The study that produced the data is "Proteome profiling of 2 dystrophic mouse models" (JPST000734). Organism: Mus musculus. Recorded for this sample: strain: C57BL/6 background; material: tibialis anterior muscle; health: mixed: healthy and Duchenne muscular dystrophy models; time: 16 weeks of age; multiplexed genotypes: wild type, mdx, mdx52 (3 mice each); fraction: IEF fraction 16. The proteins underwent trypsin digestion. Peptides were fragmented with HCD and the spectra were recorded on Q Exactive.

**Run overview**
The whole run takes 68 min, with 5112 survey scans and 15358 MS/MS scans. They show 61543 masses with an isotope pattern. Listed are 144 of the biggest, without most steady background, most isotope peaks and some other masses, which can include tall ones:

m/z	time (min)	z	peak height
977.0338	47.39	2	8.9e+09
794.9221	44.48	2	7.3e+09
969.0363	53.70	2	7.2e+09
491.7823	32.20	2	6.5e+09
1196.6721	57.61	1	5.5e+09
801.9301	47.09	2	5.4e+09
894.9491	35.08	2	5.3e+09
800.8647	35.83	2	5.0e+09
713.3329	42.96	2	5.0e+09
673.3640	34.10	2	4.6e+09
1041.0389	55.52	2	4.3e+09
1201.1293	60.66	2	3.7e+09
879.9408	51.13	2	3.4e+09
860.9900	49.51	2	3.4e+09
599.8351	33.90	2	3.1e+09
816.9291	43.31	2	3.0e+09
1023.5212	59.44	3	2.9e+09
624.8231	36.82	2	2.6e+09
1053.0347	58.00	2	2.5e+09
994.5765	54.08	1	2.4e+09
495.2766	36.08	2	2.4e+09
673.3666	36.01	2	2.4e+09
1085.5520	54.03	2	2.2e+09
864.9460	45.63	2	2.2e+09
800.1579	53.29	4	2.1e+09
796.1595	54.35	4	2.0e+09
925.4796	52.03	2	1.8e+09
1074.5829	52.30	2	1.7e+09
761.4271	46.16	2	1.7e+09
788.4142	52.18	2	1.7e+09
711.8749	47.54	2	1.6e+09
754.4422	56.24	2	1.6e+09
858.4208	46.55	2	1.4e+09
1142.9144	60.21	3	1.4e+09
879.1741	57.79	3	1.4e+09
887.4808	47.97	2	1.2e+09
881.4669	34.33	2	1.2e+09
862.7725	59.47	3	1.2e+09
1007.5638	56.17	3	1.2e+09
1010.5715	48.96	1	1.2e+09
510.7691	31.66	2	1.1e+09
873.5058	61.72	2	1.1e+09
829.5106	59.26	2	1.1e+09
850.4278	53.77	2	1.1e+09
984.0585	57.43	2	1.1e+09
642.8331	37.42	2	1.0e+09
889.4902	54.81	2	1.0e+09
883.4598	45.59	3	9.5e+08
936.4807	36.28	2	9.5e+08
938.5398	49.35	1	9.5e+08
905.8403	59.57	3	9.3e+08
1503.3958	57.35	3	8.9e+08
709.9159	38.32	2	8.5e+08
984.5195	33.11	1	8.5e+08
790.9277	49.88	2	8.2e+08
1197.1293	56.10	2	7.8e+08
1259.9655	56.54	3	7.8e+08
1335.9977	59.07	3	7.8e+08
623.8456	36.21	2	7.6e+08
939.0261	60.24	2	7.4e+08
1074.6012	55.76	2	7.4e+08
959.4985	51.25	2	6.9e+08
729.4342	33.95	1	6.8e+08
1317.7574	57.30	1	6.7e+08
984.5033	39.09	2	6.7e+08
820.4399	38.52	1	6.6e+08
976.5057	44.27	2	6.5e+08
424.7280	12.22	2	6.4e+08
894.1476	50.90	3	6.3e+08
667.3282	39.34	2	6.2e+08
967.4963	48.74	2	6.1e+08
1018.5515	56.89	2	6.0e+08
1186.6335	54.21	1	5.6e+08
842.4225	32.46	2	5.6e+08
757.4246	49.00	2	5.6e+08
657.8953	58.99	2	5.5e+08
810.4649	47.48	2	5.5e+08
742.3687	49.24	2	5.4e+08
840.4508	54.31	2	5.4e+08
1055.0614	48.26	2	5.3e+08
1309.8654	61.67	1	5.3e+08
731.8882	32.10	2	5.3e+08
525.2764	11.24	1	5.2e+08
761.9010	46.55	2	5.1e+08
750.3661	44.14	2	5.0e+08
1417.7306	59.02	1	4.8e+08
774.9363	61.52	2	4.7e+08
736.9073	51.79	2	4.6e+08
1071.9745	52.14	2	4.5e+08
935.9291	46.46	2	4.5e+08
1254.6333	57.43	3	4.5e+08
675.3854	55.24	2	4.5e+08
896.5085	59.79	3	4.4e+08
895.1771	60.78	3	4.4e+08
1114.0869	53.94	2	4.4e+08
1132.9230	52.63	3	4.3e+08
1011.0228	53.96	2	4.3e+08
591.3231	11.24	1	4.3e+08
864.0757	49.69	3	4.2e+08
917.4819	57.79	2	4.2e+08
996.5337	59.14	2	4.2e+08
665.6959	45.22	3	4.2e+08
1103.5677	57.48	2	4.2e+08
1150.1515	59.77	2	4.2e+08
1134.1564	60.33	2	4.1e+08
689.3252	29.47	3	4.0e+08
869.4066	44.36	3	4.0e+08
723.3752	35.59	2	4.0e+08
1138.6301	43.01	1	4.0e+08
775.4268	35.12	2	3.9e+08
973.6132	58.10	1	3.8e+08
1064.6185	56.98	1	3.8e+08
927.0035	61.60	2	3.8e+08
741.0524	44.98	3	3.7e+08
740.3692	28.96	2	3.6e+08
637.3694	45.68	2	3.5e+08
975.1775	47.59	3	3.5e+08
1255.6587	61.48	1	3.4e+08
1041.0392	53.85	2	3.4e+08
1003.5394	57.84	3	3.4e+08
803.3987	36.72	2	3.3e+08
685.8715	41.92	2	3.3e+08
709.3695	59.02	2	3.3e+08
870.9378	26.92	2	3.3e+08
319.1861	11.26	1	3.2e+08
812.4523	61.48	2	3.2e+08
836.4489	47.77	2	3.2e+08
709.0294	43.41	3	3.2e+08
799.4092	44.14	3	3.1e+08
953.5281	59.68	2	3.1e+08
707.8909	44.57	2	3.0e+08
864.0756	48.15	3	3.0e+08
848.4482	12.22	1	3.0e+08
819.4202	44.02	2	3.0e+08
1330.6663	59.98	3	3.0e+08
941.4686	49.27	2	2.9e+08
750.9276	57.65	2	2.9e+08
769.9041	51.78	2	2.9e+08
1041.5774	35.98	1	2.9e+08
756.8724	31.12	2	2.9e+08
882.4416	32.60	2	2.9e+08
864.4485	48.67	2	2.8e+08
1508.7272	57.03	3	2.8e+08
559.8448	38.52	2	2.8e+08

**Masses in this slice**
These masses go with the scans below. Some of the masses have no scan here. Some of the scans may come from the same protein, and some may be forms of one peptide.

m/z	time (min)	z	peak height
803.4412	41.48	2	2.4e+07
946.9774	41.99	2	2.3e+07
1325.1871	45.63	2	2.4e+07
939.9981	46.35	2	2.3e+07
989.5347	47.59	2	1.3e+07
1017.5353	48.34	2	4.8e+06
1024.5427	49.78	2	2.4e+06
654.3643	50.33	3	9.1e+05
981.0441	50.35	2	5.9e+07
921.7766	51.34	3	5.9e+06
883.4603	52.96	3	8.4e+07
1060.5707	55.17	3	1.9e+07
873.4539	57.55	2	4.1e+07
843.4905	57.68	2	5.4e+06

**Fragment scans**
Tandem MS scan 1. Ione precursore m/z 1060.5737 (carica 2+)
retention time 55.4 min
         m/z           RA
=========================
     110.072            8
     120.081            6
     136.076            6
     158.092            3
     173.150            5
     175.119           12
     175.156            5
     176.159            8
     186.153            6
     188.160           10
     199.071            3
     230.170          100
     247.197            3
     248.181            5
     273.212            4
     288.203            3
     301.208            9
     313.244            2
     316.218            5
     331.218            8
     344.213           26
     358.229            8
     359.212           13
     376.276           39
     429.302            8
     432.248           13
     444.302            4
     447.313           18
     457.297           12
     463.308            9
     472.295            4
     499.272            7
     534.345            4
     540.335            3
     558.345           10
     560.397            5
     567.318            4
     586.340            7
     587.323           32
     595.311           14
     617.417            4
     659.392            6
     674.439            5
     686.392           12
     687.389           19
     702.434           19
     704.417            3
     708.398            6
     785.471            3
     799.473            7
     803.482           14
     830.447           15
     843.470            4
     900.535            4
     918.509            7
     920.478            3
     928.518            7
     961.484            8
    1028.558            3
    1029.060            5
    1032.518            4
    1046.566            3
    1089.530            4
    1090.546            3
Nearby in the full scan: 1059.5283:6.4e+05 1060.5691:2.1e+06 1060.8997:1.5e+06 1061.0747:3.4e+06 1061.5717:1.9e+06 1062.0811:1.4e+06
Identified fragments: intact tag at 230.170; y1 at 376.276; b1 at 344.213; b4 at 687.389; y2 at 447.313; b5 at 830.447; y5 at 803.482; b2 at 457.297; b3 at 558.345; a2 at 429.302; b6 at 961.484; y6 at 918.509; a4 at 659.392; a1 at 316.218; y3 at 560.397; y4 at 674.439; b7 at 1032.518; y5-H2O at 785.471; b3-H2O at 540.335
Best match: [TMT6plex]-NLTEE[Methyl]MAGLDENIAK[TMT6plex]
Assignment confidence: probable
Lower-ranked matches: -
From: Myosin-4 (Myh4, Q5SX39) (or a close relative)

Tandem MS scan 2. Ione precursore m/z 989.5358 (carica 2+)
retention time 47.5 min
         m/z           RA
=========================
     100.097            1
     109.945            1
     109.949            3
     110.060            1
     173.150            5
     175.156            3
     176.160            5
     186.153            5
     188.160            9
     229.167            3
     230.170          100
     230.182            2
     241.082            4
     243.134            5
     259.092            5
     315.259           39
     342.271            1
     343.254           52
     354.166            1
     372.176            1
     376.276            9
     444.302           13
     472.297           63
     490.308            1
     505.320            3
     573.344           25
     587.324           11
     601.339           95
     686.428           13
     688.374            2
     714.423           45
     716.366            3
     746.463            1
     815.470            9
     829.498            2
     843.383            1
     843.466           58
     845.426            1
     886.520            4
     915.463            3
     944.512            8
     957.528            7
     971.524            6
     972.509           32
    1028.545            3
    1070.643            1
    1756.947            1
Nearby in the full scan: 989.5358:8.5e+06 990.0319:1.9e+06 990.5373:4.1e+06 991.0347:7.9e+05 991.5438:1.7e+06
Identified fragments: intact tag at 230.170; b2 at 472.297; b1 at 343.254; a1 at 315.259; a2 at 444.302; b3 at 587.324; y1 at 376.276; precursor-CH4SO^2 at 957.528; y6-CH4SO at 886.520; b7 at 1028.545; b6 at 915.463; y2 at 505.320; b4 at 716.366; y5-CH4SO at 829.498; a4 at 688.374; y8-CH4SO at 1070.643; y4 at 746.463
Best match: [TMT6plex]-IEDEQALGM[Oxidation]QLQ[Deamidated]K[TMT6plex]
Assignment confidence: probable
Lower-ranked matches: -
From: Myosin-4 (Myh4, Q5SX39) (or a close relative)

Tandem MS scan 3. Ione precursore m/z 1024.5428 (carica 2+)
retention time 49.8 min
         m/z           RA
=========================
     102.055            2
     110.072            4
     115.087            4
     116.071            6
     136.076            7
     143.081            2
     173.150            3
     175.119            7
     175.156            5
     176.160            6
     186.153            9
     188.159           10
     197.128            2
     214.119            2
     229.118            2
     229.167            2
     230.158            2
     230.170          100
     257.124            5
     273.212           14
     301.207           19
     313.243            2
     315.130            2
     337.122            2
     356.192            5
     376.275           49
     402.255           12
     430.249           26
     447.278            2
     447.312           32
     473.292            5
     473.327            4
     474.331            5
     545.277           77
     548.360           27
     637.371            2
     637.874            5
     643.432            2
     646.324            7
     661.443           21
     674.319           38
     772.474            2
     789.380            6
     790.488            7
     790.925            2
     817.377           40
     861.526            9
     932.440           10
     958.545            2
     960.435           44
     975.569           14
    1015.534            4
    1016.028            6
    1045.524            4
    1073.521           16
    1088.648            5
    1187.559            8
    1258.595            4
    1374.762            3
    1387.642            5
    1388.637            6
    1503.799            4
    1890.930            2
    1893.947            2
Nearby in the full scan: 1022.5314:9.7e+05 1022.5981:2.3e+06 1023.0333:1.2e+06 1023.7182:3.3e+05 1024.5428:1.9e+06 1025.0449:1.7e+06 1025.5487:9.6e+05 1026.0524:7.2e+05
Identified fragments: intact tag at 230.170; b3 at 545.277; y1 at 376.275; b6 at 960.435; b5 at 817.377; b4 at 674.319; y2 at 447.312; y3 at 548.360; b2 at 430.249; y4 at 661.443; b1 at 301.207; b7 at 1073.521; y7 at 975.569; a1 at 273.212; a2 at 402.255; a6 at 932.440; y6 at 861.526; b8 at 1187.559; y5 at 790.488; a4 at 646.324; a5 at 789.380; b10 13C at 1388.637; precursor-NH3^2 at 1016.028; b10 at 1387.642; y8 at 1088.648; y11 at 1503.799; b9 at 1258.595; a7 at 1045.524; precursor-H2O^2 at 1015.534; y10 at 1374.762; immonium E at 102.055; y7-NH3 at 958.545; y4-H2O at 643.432; internal NAE at 315.130; y5-H2O at 772.474
Best match: [TMT6plex]-AEDEE[Methyl]E[Methyl]INAELTAK[TMT6plex]
Assignment confidence: probable
Lower-ranked matches: -
From: Myosin-4 (Myh4, Q5SX39) (or a close relative)

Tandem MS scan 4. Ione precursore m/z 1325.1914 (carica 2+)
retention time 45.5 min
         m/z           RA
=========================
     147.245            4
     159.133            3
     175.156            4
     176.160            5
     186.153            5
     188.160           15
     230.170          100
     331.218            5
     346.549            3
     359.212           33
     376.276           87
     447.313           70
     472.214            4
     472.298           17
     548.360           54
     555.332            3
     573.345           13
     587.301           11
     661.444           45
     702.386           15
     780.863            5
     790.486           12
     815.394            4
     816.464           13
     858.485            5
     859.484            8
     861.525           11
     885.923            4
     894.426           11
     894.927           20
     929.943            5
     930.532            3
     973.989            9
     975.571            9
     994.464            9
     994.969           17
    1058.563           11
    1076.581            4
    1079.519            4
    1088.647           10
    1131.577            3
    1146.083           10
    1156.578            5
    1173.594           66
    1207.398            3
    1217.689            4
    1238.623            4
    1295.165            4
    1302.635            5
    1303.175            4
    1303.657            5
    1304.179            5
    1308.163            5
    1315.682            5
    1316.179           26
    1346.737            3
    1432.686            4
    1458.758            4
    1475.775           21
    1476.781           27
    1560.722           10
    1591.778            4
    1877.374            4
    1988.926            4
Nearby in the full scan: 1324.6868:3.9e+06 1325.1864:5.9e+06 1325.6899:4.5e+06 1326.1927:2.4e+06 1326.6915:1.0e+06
Identified fragments: intact tag at 230.170; y1 at 376.276; y2 at 447.313; b8 at 1173.594; y3 at 548.360; y4 at 661.444; b1 at 359.212; y11 13C at 1476.781; precursor-NH3^2 at 1316.179; y11 at 1475.775; b13^2 13C at 894.927; b15^2 13C at 994.969; b2 at 472.298; b4 at 702.386; b3 at 573.345; y5 at 790.486; y6 at 861.525; b13^2 at 894.426; b7 at 1058.563; y8 at 1088.647; b11 at 1560.722; y7 at 975.571; y15^2 at 973.989; b15^2 at 994.464; b5 13C at 859.484; precursor-H2O^2 at 1315.682; b8-NH3 at 1156.578; b14^2 at 929.943; b5 at 858.485; b11^2 at 780.863; a1 at 331.218; b9 at 1302.635; b13-NH3^2 at 885.923; y11-NH3 at 1458.758; internal RAED at 472.214; y9 at 1217.689; y10 at 1346.737; b3-H2O at 555.332
Best match: [TMT6plex]-ELTERAEDEEEINAELTAK[TMT6plex] via the M+1 peak
Assignment confidence: confident
Lower-ranked matches: -
From: Myosin-4 (Myh4, Q5SX39)

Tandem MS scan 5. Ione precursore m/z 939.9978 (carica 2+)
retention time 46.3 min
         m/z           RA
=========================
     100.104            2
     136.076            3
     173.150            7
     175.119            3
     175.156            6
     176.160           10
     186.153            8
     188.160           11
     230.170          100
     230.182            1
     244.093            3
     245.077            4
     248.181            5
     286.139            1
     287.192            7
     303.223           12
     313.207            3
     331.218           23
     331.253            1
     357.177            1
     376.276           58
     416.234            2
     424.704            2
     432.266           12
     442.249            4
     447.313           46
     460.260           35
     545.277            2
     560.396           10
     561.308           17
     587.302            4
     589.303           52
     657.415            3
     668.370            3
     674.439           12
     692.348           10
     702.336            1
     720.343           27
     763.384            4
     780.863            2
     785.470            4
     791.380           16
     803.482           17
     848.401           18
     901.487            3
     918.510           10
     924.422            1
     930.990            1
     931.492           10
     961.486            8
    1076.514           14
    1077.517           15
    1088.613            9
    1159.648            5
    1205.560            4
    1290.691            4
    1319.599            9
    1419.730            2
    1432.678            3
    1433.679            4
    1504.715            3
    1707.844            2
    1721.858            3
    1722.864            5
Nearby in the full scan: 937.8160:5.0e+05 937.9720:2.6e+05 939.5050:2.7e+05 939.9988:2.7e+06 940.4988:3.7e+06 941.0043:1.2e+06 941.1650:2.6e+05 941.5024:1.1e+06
Against scan 1, the neutral mass is about 241.15 Da lighter. The peaks in common include that scan's y1, y2, y3, y4, y5 and y6. Moved by the same mass: scan 1's b5 to 589.303 (b3 here), b6 to 720.343 (b4 here), b7 to 791.380 (b5 here).
Identified fragments: intact tag at 230.170; y1 at 376.276; b3 at 589.303; y2 at 447.313; b2 at 460.260; b4 at 720.343; b1 at 331.218; b6 at 848.401; y5 at 803.482; a3 at 561.308; b5 at 791.380; b8 13C at 1077.517; b8 at 1076.514; y4 at 674.439; a2 at 432.266; a1 at 303.223; precursor-NH3^2 at 931.492; y3 at 560.396; y6 at 918.510; a4 at 692.348; y8 at 1088.613; b10 at 1319.599; b7 at 961.486; y9 at 1159.648; internal DE at 245.077; a5 at 763.384; b11 13C at 1433.679; y5-H2O at 785.470; b9 at 1205.560; b2-H2O at 442.249; y10 at 1290.691; b11 at 1432.678; internal EN at 244.093; y4-NH3 at 657.415; y6-NH3 at 901.487; y11 at 1419.730; internal GLD at 286.139; precursor-H2O^2 at 930.990; b4-H2O at 702.336; internal ENI at 357.177
Best match: [TMT6plex]-TEEMAGLDENIAK[TMT6plex]
Assignment confidence: confident
Lower-ranked matches: -
From: Myosin-4 (Myh4, Q5SX39) (or a close relative)

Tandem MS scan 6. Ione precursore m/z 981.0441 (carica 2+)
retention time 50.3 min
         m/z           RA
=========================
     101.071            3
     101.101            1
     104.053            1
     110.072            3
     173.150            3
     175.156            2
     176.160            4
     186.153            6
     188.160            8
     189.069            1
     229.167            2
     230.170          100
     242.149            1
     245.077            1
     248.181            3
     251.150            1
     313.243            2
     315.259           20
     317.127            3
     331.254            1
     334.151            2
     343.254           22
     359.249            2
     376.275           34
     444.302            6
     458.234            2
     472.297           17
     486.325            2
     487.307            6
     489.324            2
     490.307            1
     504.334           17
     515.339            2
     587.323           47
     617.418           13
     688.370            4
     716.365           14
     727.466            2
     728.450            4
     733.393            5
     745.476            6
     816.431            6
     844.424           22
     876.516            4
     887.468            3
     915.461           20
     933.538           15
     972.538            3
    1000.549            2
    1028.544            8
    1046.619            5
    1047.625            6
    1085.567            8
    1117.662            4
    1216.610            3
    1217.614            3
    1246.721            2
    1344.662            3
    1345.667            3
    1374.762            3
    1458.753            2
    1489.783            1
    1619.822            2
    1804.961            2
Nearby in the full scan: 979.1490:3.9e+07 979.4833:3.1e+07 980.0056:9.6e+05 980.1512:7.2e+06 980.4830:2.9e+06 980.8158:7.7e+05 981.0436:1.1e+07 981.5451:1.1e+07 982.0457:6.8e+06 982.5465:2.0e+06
Relative to scan 2, this peptide measures about 16.98 Da lighter. Recurring here: that scan's b1, b2, b3, b4, b6, b7 and y1.
Identified fragments: intact tag at 230.170; b3 at 587.323; y1 at 376.275; b5 at 844.424; b1 at 343.254; b6 at 915.461; a1 at 315.259; y2 at 504.334; b2 at 472.297; y6 at 933.538; b4 at 716.365; y3 at 617.418; b7 at 1028.544; b8 at 1085.567; a2 at 444.302; y4 at 745.476; y2-NH3 at 487.307; a5 at 816.431; y7 13C at 1047.625; y7 at 1046.619; a4 at 688.370; y5 at 876.516; y8 at 1117.662; y4-NH3 at 728.450; y10 at 1374.762; b9 13C at 1217.614; b10 at 1344.662; b10 13C at 1345.667; a6 at 887.468; b9 at 1216.610; immonium Q at 101.071; precursor-NH3^2 at 972.538; internal GMQ at 317.127; y2-H2O at 486.325; a7 at 1000.549; y4-H2O at 727.466; y1-NH3 at 359.249; immonium M at 104.053; internal QL at 242.149; internal ED at 245.077; internal GM at 189.069; y11 at 1489.783
Best match: [TMT6plex]-IEDEQALGMQLQK[TMT6plex]
Assignment confidence: confident
Lower-ranked matches: -
From: Myosin-4 (Myh4, Q5SX39) (or a close relative)

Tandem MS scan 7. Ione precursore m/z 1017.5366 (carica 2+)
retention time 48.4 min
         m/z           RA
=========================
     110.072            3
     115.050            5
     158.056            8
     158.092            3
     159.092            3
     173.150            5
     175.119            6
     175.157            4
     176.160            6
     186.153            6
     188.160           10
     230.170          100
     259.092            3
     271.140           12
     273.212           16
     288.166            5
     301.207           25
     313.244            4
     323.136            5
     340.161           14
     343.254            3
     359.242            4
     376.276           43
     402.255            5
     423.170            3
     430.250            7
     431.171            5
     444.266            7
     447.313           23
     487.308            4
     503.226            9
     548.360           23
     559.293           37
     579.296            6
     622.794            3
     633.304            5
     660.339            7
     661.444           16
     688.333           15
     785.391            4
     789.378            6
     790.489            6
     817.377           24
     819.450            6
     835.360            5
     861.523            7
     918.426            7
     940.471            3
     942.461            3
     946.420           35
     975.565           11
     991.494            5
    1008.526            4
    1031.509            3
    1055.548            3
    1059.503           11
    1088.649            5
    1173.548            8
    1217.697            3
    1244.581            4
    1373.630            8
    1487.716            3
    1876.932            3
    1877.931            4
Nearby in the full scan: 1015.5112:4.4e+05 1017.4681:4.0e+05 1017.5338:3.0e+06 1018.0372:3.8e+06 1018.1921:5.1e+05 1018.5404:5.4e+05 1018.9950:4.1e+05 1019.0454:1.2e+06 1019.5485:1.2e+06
Identified fragments: nothing assigned
Best match: unassigned

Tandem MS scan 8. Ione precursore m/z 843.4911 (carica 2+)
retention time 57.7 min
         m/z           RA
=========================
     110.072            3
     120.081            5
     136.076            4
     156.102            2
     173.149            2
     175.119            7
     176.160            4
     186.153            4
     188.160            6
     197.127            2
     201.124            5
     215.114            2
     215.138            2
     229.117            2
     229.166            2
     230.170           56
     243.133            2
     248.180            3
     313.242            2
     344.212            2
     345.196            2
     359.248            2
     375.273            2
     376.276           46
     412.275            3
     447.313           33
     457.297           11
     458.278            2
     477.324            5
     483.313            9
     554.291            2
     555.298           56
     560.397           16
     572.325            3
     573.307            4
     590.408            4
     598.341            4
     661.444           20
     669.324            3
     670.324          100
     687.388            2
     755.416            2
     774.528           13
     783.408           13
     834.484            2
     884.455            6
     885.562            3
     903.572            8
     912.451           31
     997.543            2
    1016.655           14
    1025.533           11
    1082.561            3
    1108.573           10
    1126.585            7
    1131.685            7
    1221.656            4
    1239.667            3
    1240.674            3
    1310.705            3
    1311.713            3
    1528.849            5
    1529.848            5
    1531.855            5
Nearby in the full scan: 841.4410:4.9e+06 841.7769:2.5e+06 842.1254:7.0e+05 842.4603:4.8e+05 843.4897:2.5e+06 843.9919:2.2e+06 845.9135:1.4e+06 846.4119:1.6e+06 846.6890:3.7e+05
Identified fragments: b4 at 670.324; intact tag at 230.170; b3 at 555.298; y1 at 376.276; y2 at 447.313; b6 at 912.451; y4 at 661.444; y3 at 560.397; y7 at 1016.655; y5 at 774.528; b5 at 783.408; b7 at 1025.533; b8-H2O at 1108.573; y6 at 903.572; y8 at 1131.685; b8 at 1126.585; a6 at 884.455; internal DL-CO at 201.124; b9-H2O at 1221.656; y6-H2O at 885.562; b10 13C at 1311.713; b9 13C at 1240.674; b10 at 1310.705; b9 at 1239.667; internal DL at 229.117; y1-NH3 at 359.248; a5 at 755.416; internal LT at 215.138; a7 at 997.543; internal LT-H2O at 197.127; precursor-H2O^2 at 834.484; b2 at 458.278; internal LE at 243.133; b1 at 345.196
Best match: [TMT6plex]-DID[Dehydrated]DLELTLAK[TMT6plex]
Assignment confidence: probable
Lower-ranked matches: -
From: Myosin-4 (Myh4, Q5SX39) (or a close relative)

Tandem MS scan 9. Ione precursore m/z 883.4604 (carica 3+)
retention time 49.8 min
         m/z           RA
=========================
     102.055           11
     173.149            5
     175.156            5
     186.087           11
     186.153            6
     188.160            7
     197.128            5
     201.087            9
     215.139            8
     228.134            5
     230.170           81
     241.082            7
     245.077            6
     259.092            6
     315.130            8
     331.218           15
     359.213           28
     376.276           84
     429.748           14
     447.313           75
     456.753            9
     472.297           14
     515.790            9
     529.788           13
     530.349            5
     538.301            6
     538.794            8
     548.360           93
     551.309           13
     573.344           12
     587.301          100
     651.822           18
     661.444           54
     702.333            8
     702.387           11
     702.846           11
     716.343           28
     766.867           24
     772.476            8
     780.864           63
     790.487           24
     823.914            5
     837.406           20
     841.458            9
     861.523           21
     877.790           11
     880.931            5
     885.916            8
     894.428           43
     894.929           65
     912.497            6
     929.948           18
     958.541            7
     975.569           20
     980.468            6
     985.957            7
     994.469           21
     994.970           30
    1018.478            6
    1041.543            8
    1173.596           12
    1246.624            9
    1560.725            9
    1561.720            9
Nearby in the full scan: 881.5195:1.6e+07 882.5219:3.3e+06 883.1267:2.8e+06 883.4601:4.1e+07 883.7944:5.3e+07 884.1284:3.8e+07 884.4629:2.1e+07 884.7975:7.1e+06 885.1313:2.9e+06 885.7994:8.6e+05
Relative to scan 3, the neutral mass is about 600.29 Da heavier. The peaks in common include that scan's y1, y2, y3, y4, y5, y6 and y7. Shifted by that mass: that scan's b6 to 1560.725 (b11 here).
Identified fragments: b8^2 at 587.301; y3 at 548.360; y1 at 376.276; intact tag at 230.170; y2 at 447.313; b13^2 13C at 894.929; b11^2 at 780.864; y4 at 661.444; b13^2 at 894.428; b15^2 13C at 994.970; b10^2 at 716.343; b1 at 359.213; y5 at 790.487; b15^2 at 994.469; y6 at 861.523; b12^2 at 837.406; y7 at 975.569; b14^2 at 929.948; b9^2 at 651.822; a1 at 331.218; b5^2 at 429.748; b2 at 472.297; b7^2 at 529.788; b3 at 573.344; b8 at 1173.596; precursor-NH3^3 at 877.790; b4 at 702.387; internal NA at 186.087; immonium E at 102.055; b11 13C at 1561.720; b5-NH3 at 841.458; b11 at 1560.725; b6-NH3^2 at 456.753; internal AE at 201.087; internal LT at 215.139; b13-NH3^2 at 885.916; b7-NH3 at 1041.543; y5-H2O at 772.476; internal NAE at 315.130; y7-NH3 at 958.541; b15-NH3^2 at 985.957; internal EE-H2O at 241.082; internal ED at 245.077; internal EE at 259.092; b6-NH3 at 912.497; internal IN at 228.134; y3-H2O at 530.349; internal LT-H2O at 197.128
Best match: [TMT6plex]-ELTERAEDEEEINAELTAK[TMT6plex]
Assignment confidence: confident
Lower-ranked matches: -
From: Myosin-4 (Myh4, Q5SX39)

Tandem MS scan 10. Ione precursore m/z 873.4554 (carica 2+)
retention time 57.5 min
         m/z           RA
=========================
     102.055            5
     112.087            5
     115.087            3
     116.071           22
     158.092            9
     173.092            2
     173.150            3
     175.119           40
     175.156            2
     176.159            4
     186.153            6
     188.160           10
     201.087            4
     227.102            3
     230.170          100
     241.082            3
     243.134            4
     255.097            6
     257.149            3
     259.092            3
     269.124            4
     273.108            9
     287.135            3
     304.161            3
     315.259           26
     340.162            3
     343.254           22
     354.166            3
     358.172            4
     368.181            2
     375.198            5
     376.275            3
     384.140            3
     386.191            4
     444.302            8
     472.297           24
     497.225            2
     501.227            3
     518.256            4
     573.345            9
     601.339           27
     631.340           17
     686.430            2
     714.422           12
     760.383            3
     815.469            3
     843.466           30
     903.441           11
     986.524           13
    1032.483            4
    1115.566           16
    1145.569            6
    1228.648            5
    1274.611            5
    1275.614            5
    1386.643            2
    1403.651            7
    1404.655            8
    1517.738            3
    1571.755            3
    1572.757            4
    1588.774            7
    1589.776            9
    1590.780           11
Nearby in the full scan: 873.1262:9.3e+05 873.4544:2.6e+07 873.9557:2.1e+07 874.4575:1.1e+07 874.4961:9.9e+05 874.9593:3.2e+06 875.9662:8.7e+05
Identified fragments: intact tag at 230.170; y1 at 175.119; b5 at 843.466; b3 at 601.339; a1 at 315.259; b2 at 472.297; b1 at 343.254; y5 at 631.340; b7 at 1115.566; b6 at 986.524; b4 at 714.422; y7 at 903.441; y1-NH3 at 158.092; a3 at 573.345; internal EE[Methyl] at 273.108; y11 13C at 1404.655; a2 at 444.302; y11 at 1403.651; y9 at 1145.569; internal EE[Methyl]-H2O at 255.097; immonium E at 102.055; immonium R-NH3 at 112.087; b8 at 1228.648; y10 13C at 1275.614; y3 at 375.198; y10 at 1274.611; y3-NH3 at 358.172; y4 at 518.256; y8 at 1032.483; internal LEE[Methyl] at 386.191; internal EL at 243.134; internal AE at 201.087; y2-NH3 at 287.135; internal EE at 259.092; internal IE[Methyl] at 257.149; internal EE-H2O at 241.082; a5 at 815.469; y2 at 304.161; y4-NH3 at 501.227; y6 at 760.383; a4 at 686.430; internal LEE[Methyl]-H2O at 368.181; internal AE-CO at 173.092
Best match: [TMT6plex]-IEELEE[Methyl]EIE[Methyl]AER
Assignment confidence: possible
Lower-ranked matches: [TMT6plex]-IEELEE[Methyl]ELE[Methyl]AER, possible
These differ only by I and L, which have the same mass.
From: Myosin-4 (Myh4, Q5SX39) (or a close relative)

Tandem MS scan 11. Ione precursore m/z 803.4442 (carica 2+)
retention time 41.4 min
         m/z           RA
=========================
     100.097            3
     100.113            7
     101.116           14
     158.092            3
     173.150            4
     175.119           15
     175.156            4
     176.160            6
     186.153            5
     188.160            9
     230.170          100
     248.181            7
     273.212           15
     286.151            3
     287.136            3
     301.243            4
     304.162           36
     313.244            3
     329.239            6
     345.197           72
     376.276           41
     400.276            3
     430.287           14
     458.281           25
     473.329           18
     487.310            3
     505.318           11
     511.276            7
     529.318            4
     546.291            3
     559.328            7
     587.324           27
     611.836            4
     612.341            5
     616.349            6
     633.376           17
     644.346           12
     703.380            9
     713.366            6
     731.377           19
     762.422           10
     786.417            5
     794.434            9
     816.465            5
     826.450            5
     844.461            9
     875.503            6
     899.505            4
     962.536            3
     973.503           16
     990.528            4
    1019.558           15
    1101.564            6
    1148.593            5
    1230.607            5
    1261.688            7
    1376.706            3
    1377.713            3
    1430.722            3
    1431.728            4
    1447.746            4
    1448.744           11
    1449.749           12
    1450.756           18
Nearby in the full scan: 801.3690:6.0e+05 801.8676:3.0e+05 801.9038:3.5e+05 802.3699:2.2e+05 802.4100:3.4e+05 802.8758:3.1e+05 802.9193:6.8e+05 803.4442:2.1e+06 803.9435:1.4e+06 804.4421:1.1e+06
Identified fragments: intact tag at 230.170; b1 at 345.197; y1 at 376.276; b3 at 587.324; b2 at 458.281; b5 at 731.377; y3 at 633.376; b7 at 973.503; y7 at 1019.558; a2 at 430.287; b4 at 644.346; y2 at 505.318; y4 at 762.422; a5 at 703.380; precursor-H2O^2 at 794.434; b6 at 844.461; a3 at 559.328; y9 at 1261.688; y5 at 875.503; b8 at 1101.564; y3-NH3 at 616.349; b5-H2O at 713.366; y8 at 1148.593; b6-H2O at 826.450; b9 at 1230.607; a6 at 816.465; y6 at 962.536; y2-H2O at 487.310
Best match: [TMT6plex]-DLEGSLEQEK[TMT6plex]
Assignment confidence: confident
Lower-ranked matches: -
From: Myosin-4 (Myh4, Q5SX39) (or a close relative)

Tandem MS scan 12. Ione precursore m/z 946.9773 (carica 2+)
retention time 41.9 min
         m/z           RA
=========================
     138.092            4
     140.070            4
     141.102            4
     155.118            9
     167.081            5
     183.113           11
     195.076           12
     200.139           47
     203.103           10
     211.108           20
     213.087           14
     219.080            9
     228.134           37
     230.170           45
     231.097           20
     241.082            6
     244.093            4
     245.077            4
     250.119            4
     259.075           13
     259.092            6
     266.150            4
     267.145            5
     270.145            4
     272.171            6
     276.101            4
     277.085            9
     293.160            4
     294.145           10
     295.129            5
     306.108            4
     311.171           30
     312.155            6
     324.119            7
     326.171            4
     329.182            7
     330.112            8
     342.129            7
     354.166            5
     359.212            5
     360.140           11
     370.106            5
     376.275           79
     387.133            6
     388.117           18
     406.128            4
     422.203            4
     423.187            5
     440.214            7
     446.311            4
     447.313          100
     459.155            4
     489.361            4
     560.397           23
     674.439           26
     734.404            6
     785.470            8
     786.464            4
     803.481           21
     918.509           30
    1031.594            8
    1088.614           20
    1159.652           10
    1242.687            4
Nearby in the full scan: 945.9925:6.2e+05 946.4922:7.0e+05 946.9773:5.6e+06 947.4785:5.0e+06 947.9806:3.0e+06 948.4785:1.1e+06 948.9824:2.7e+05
Relative to scan 5, this peptide measures about 13.96 Da heavier. Recurring here: scan 5's y1, y2, y3, y4, y5, y6, y8 and y9.
Identified fragments: y2 at 447.313; y1 at 376.275; a2 at 200.139; intact tag at 230.170; b2 at 228.134; y6 at 918.509; b3-H2O at 311.171; y4 at 674.439; y3 at 560.397; y5 at 803.481; internal TE at 231.097; y8 at 1088.614; b2-NH3 at 211.108; internal EEM[Oxidation]-H2O at 388.117; internal TE-H2O at 213.087; internal EM[Oxidation]-H2O at 259.075; internal TEE at 360.140; internal TE-CO at 203.103; y9 at 1159.652; internal EM[Oxidation] at 277.085; internal M[Oxidation]A at 219.080; y7 at 1031.594; y5-H2O at 785.470; b3 at 329.182; b4-H2O at 440.214; internal TEE-H2O at 342.129; b3-NH3 at 312.155; internal EE at 259.092; internal EE-H2O at 241.082; y10-CH4SO at 1242.687; internal M[Oxidation]AG at 276.101; internal EEM[Oxidation] at 406.128; internal EN at 244.093; internal DE at 245.077
Best match: NLTEEM[Oxidation]AGLDENIAK[TMT6plex]
Assignment confidence: confident
Lower-ranked matches: -
From: Myosin-4 (Myh4, Q5SX39) (or a close relative)

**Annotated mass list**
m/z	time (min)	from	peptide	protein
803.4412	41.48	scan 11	[TMT6plex]-DLEGSLEQEK[TMT6plex]	Myh4 (or a close relative)
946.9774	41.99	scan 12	NLTEEM[Oxidation]AGLDENIAK[TMT6plex]	Myh4 (or a close relative)
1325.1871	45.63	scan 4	[TMT6plex]-ELTERAEDEEEINAELTAK[TMT6plex] via the M+1 peak	Myh4
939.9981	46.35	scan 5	[TMT6plex]-TEEMAGLDENIAK[TMT6plex]	Myh4 (or a close relative)
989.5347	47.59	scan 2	[TMT6plex]-IEDEQALGM[Oxidation]QLQ[Deamidated]K[TMT6plex]	Myh4 (or a close relative)
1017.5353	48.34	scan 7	unknown	-
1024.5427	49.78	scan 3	[TMT6plex]-AEDEE[Methyl]E[Methyl]INAELTAK[TMT6plex]	Myh4 (or a close relative)
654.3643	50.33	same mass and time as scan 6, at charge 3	[TMT6plex]-IEDEQALGMQLQK[TMT6plex]	Myh4 (or a close relative)
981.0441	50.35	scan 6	[TMT6plex]-IEDEQALGMQLQK[TMT6plex]	Myh4 (or a close relative)
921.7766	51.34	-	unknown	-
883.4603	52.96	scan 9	[TMT6plex]-ELTERAEDEEEINAELTAK[TMT6plex]	Myh4
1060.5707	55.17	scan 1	[TMT6plex]-NLTEE[Methyl]MAGLDENIAK[TMT6plex]	Myh4 (or a close relative)
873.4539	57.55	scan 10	[TMT6plex]-IEELEE[Methyl]EIE[Methyl]AER (I or L uncertain)	Myh4 (or a close relative)
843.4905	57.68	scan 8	[TMT6plex]-DID[Dehydrated]DLELTLAK[TMT6plex]	Myh4 (or a close relative)

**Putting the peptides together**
- Scans 1, 2, 3, 4, 5, 6, 8, 9, 10, 11 and 12: 8 peptides of Myosin-4 (Myh4, Q5SX39). These scans cover residues 925-943, 957-967, 981-995, 1037-1046, 1098-1110 and 1119-1130 of its 1939 residues. 7 of the peptides could also come from a close relative.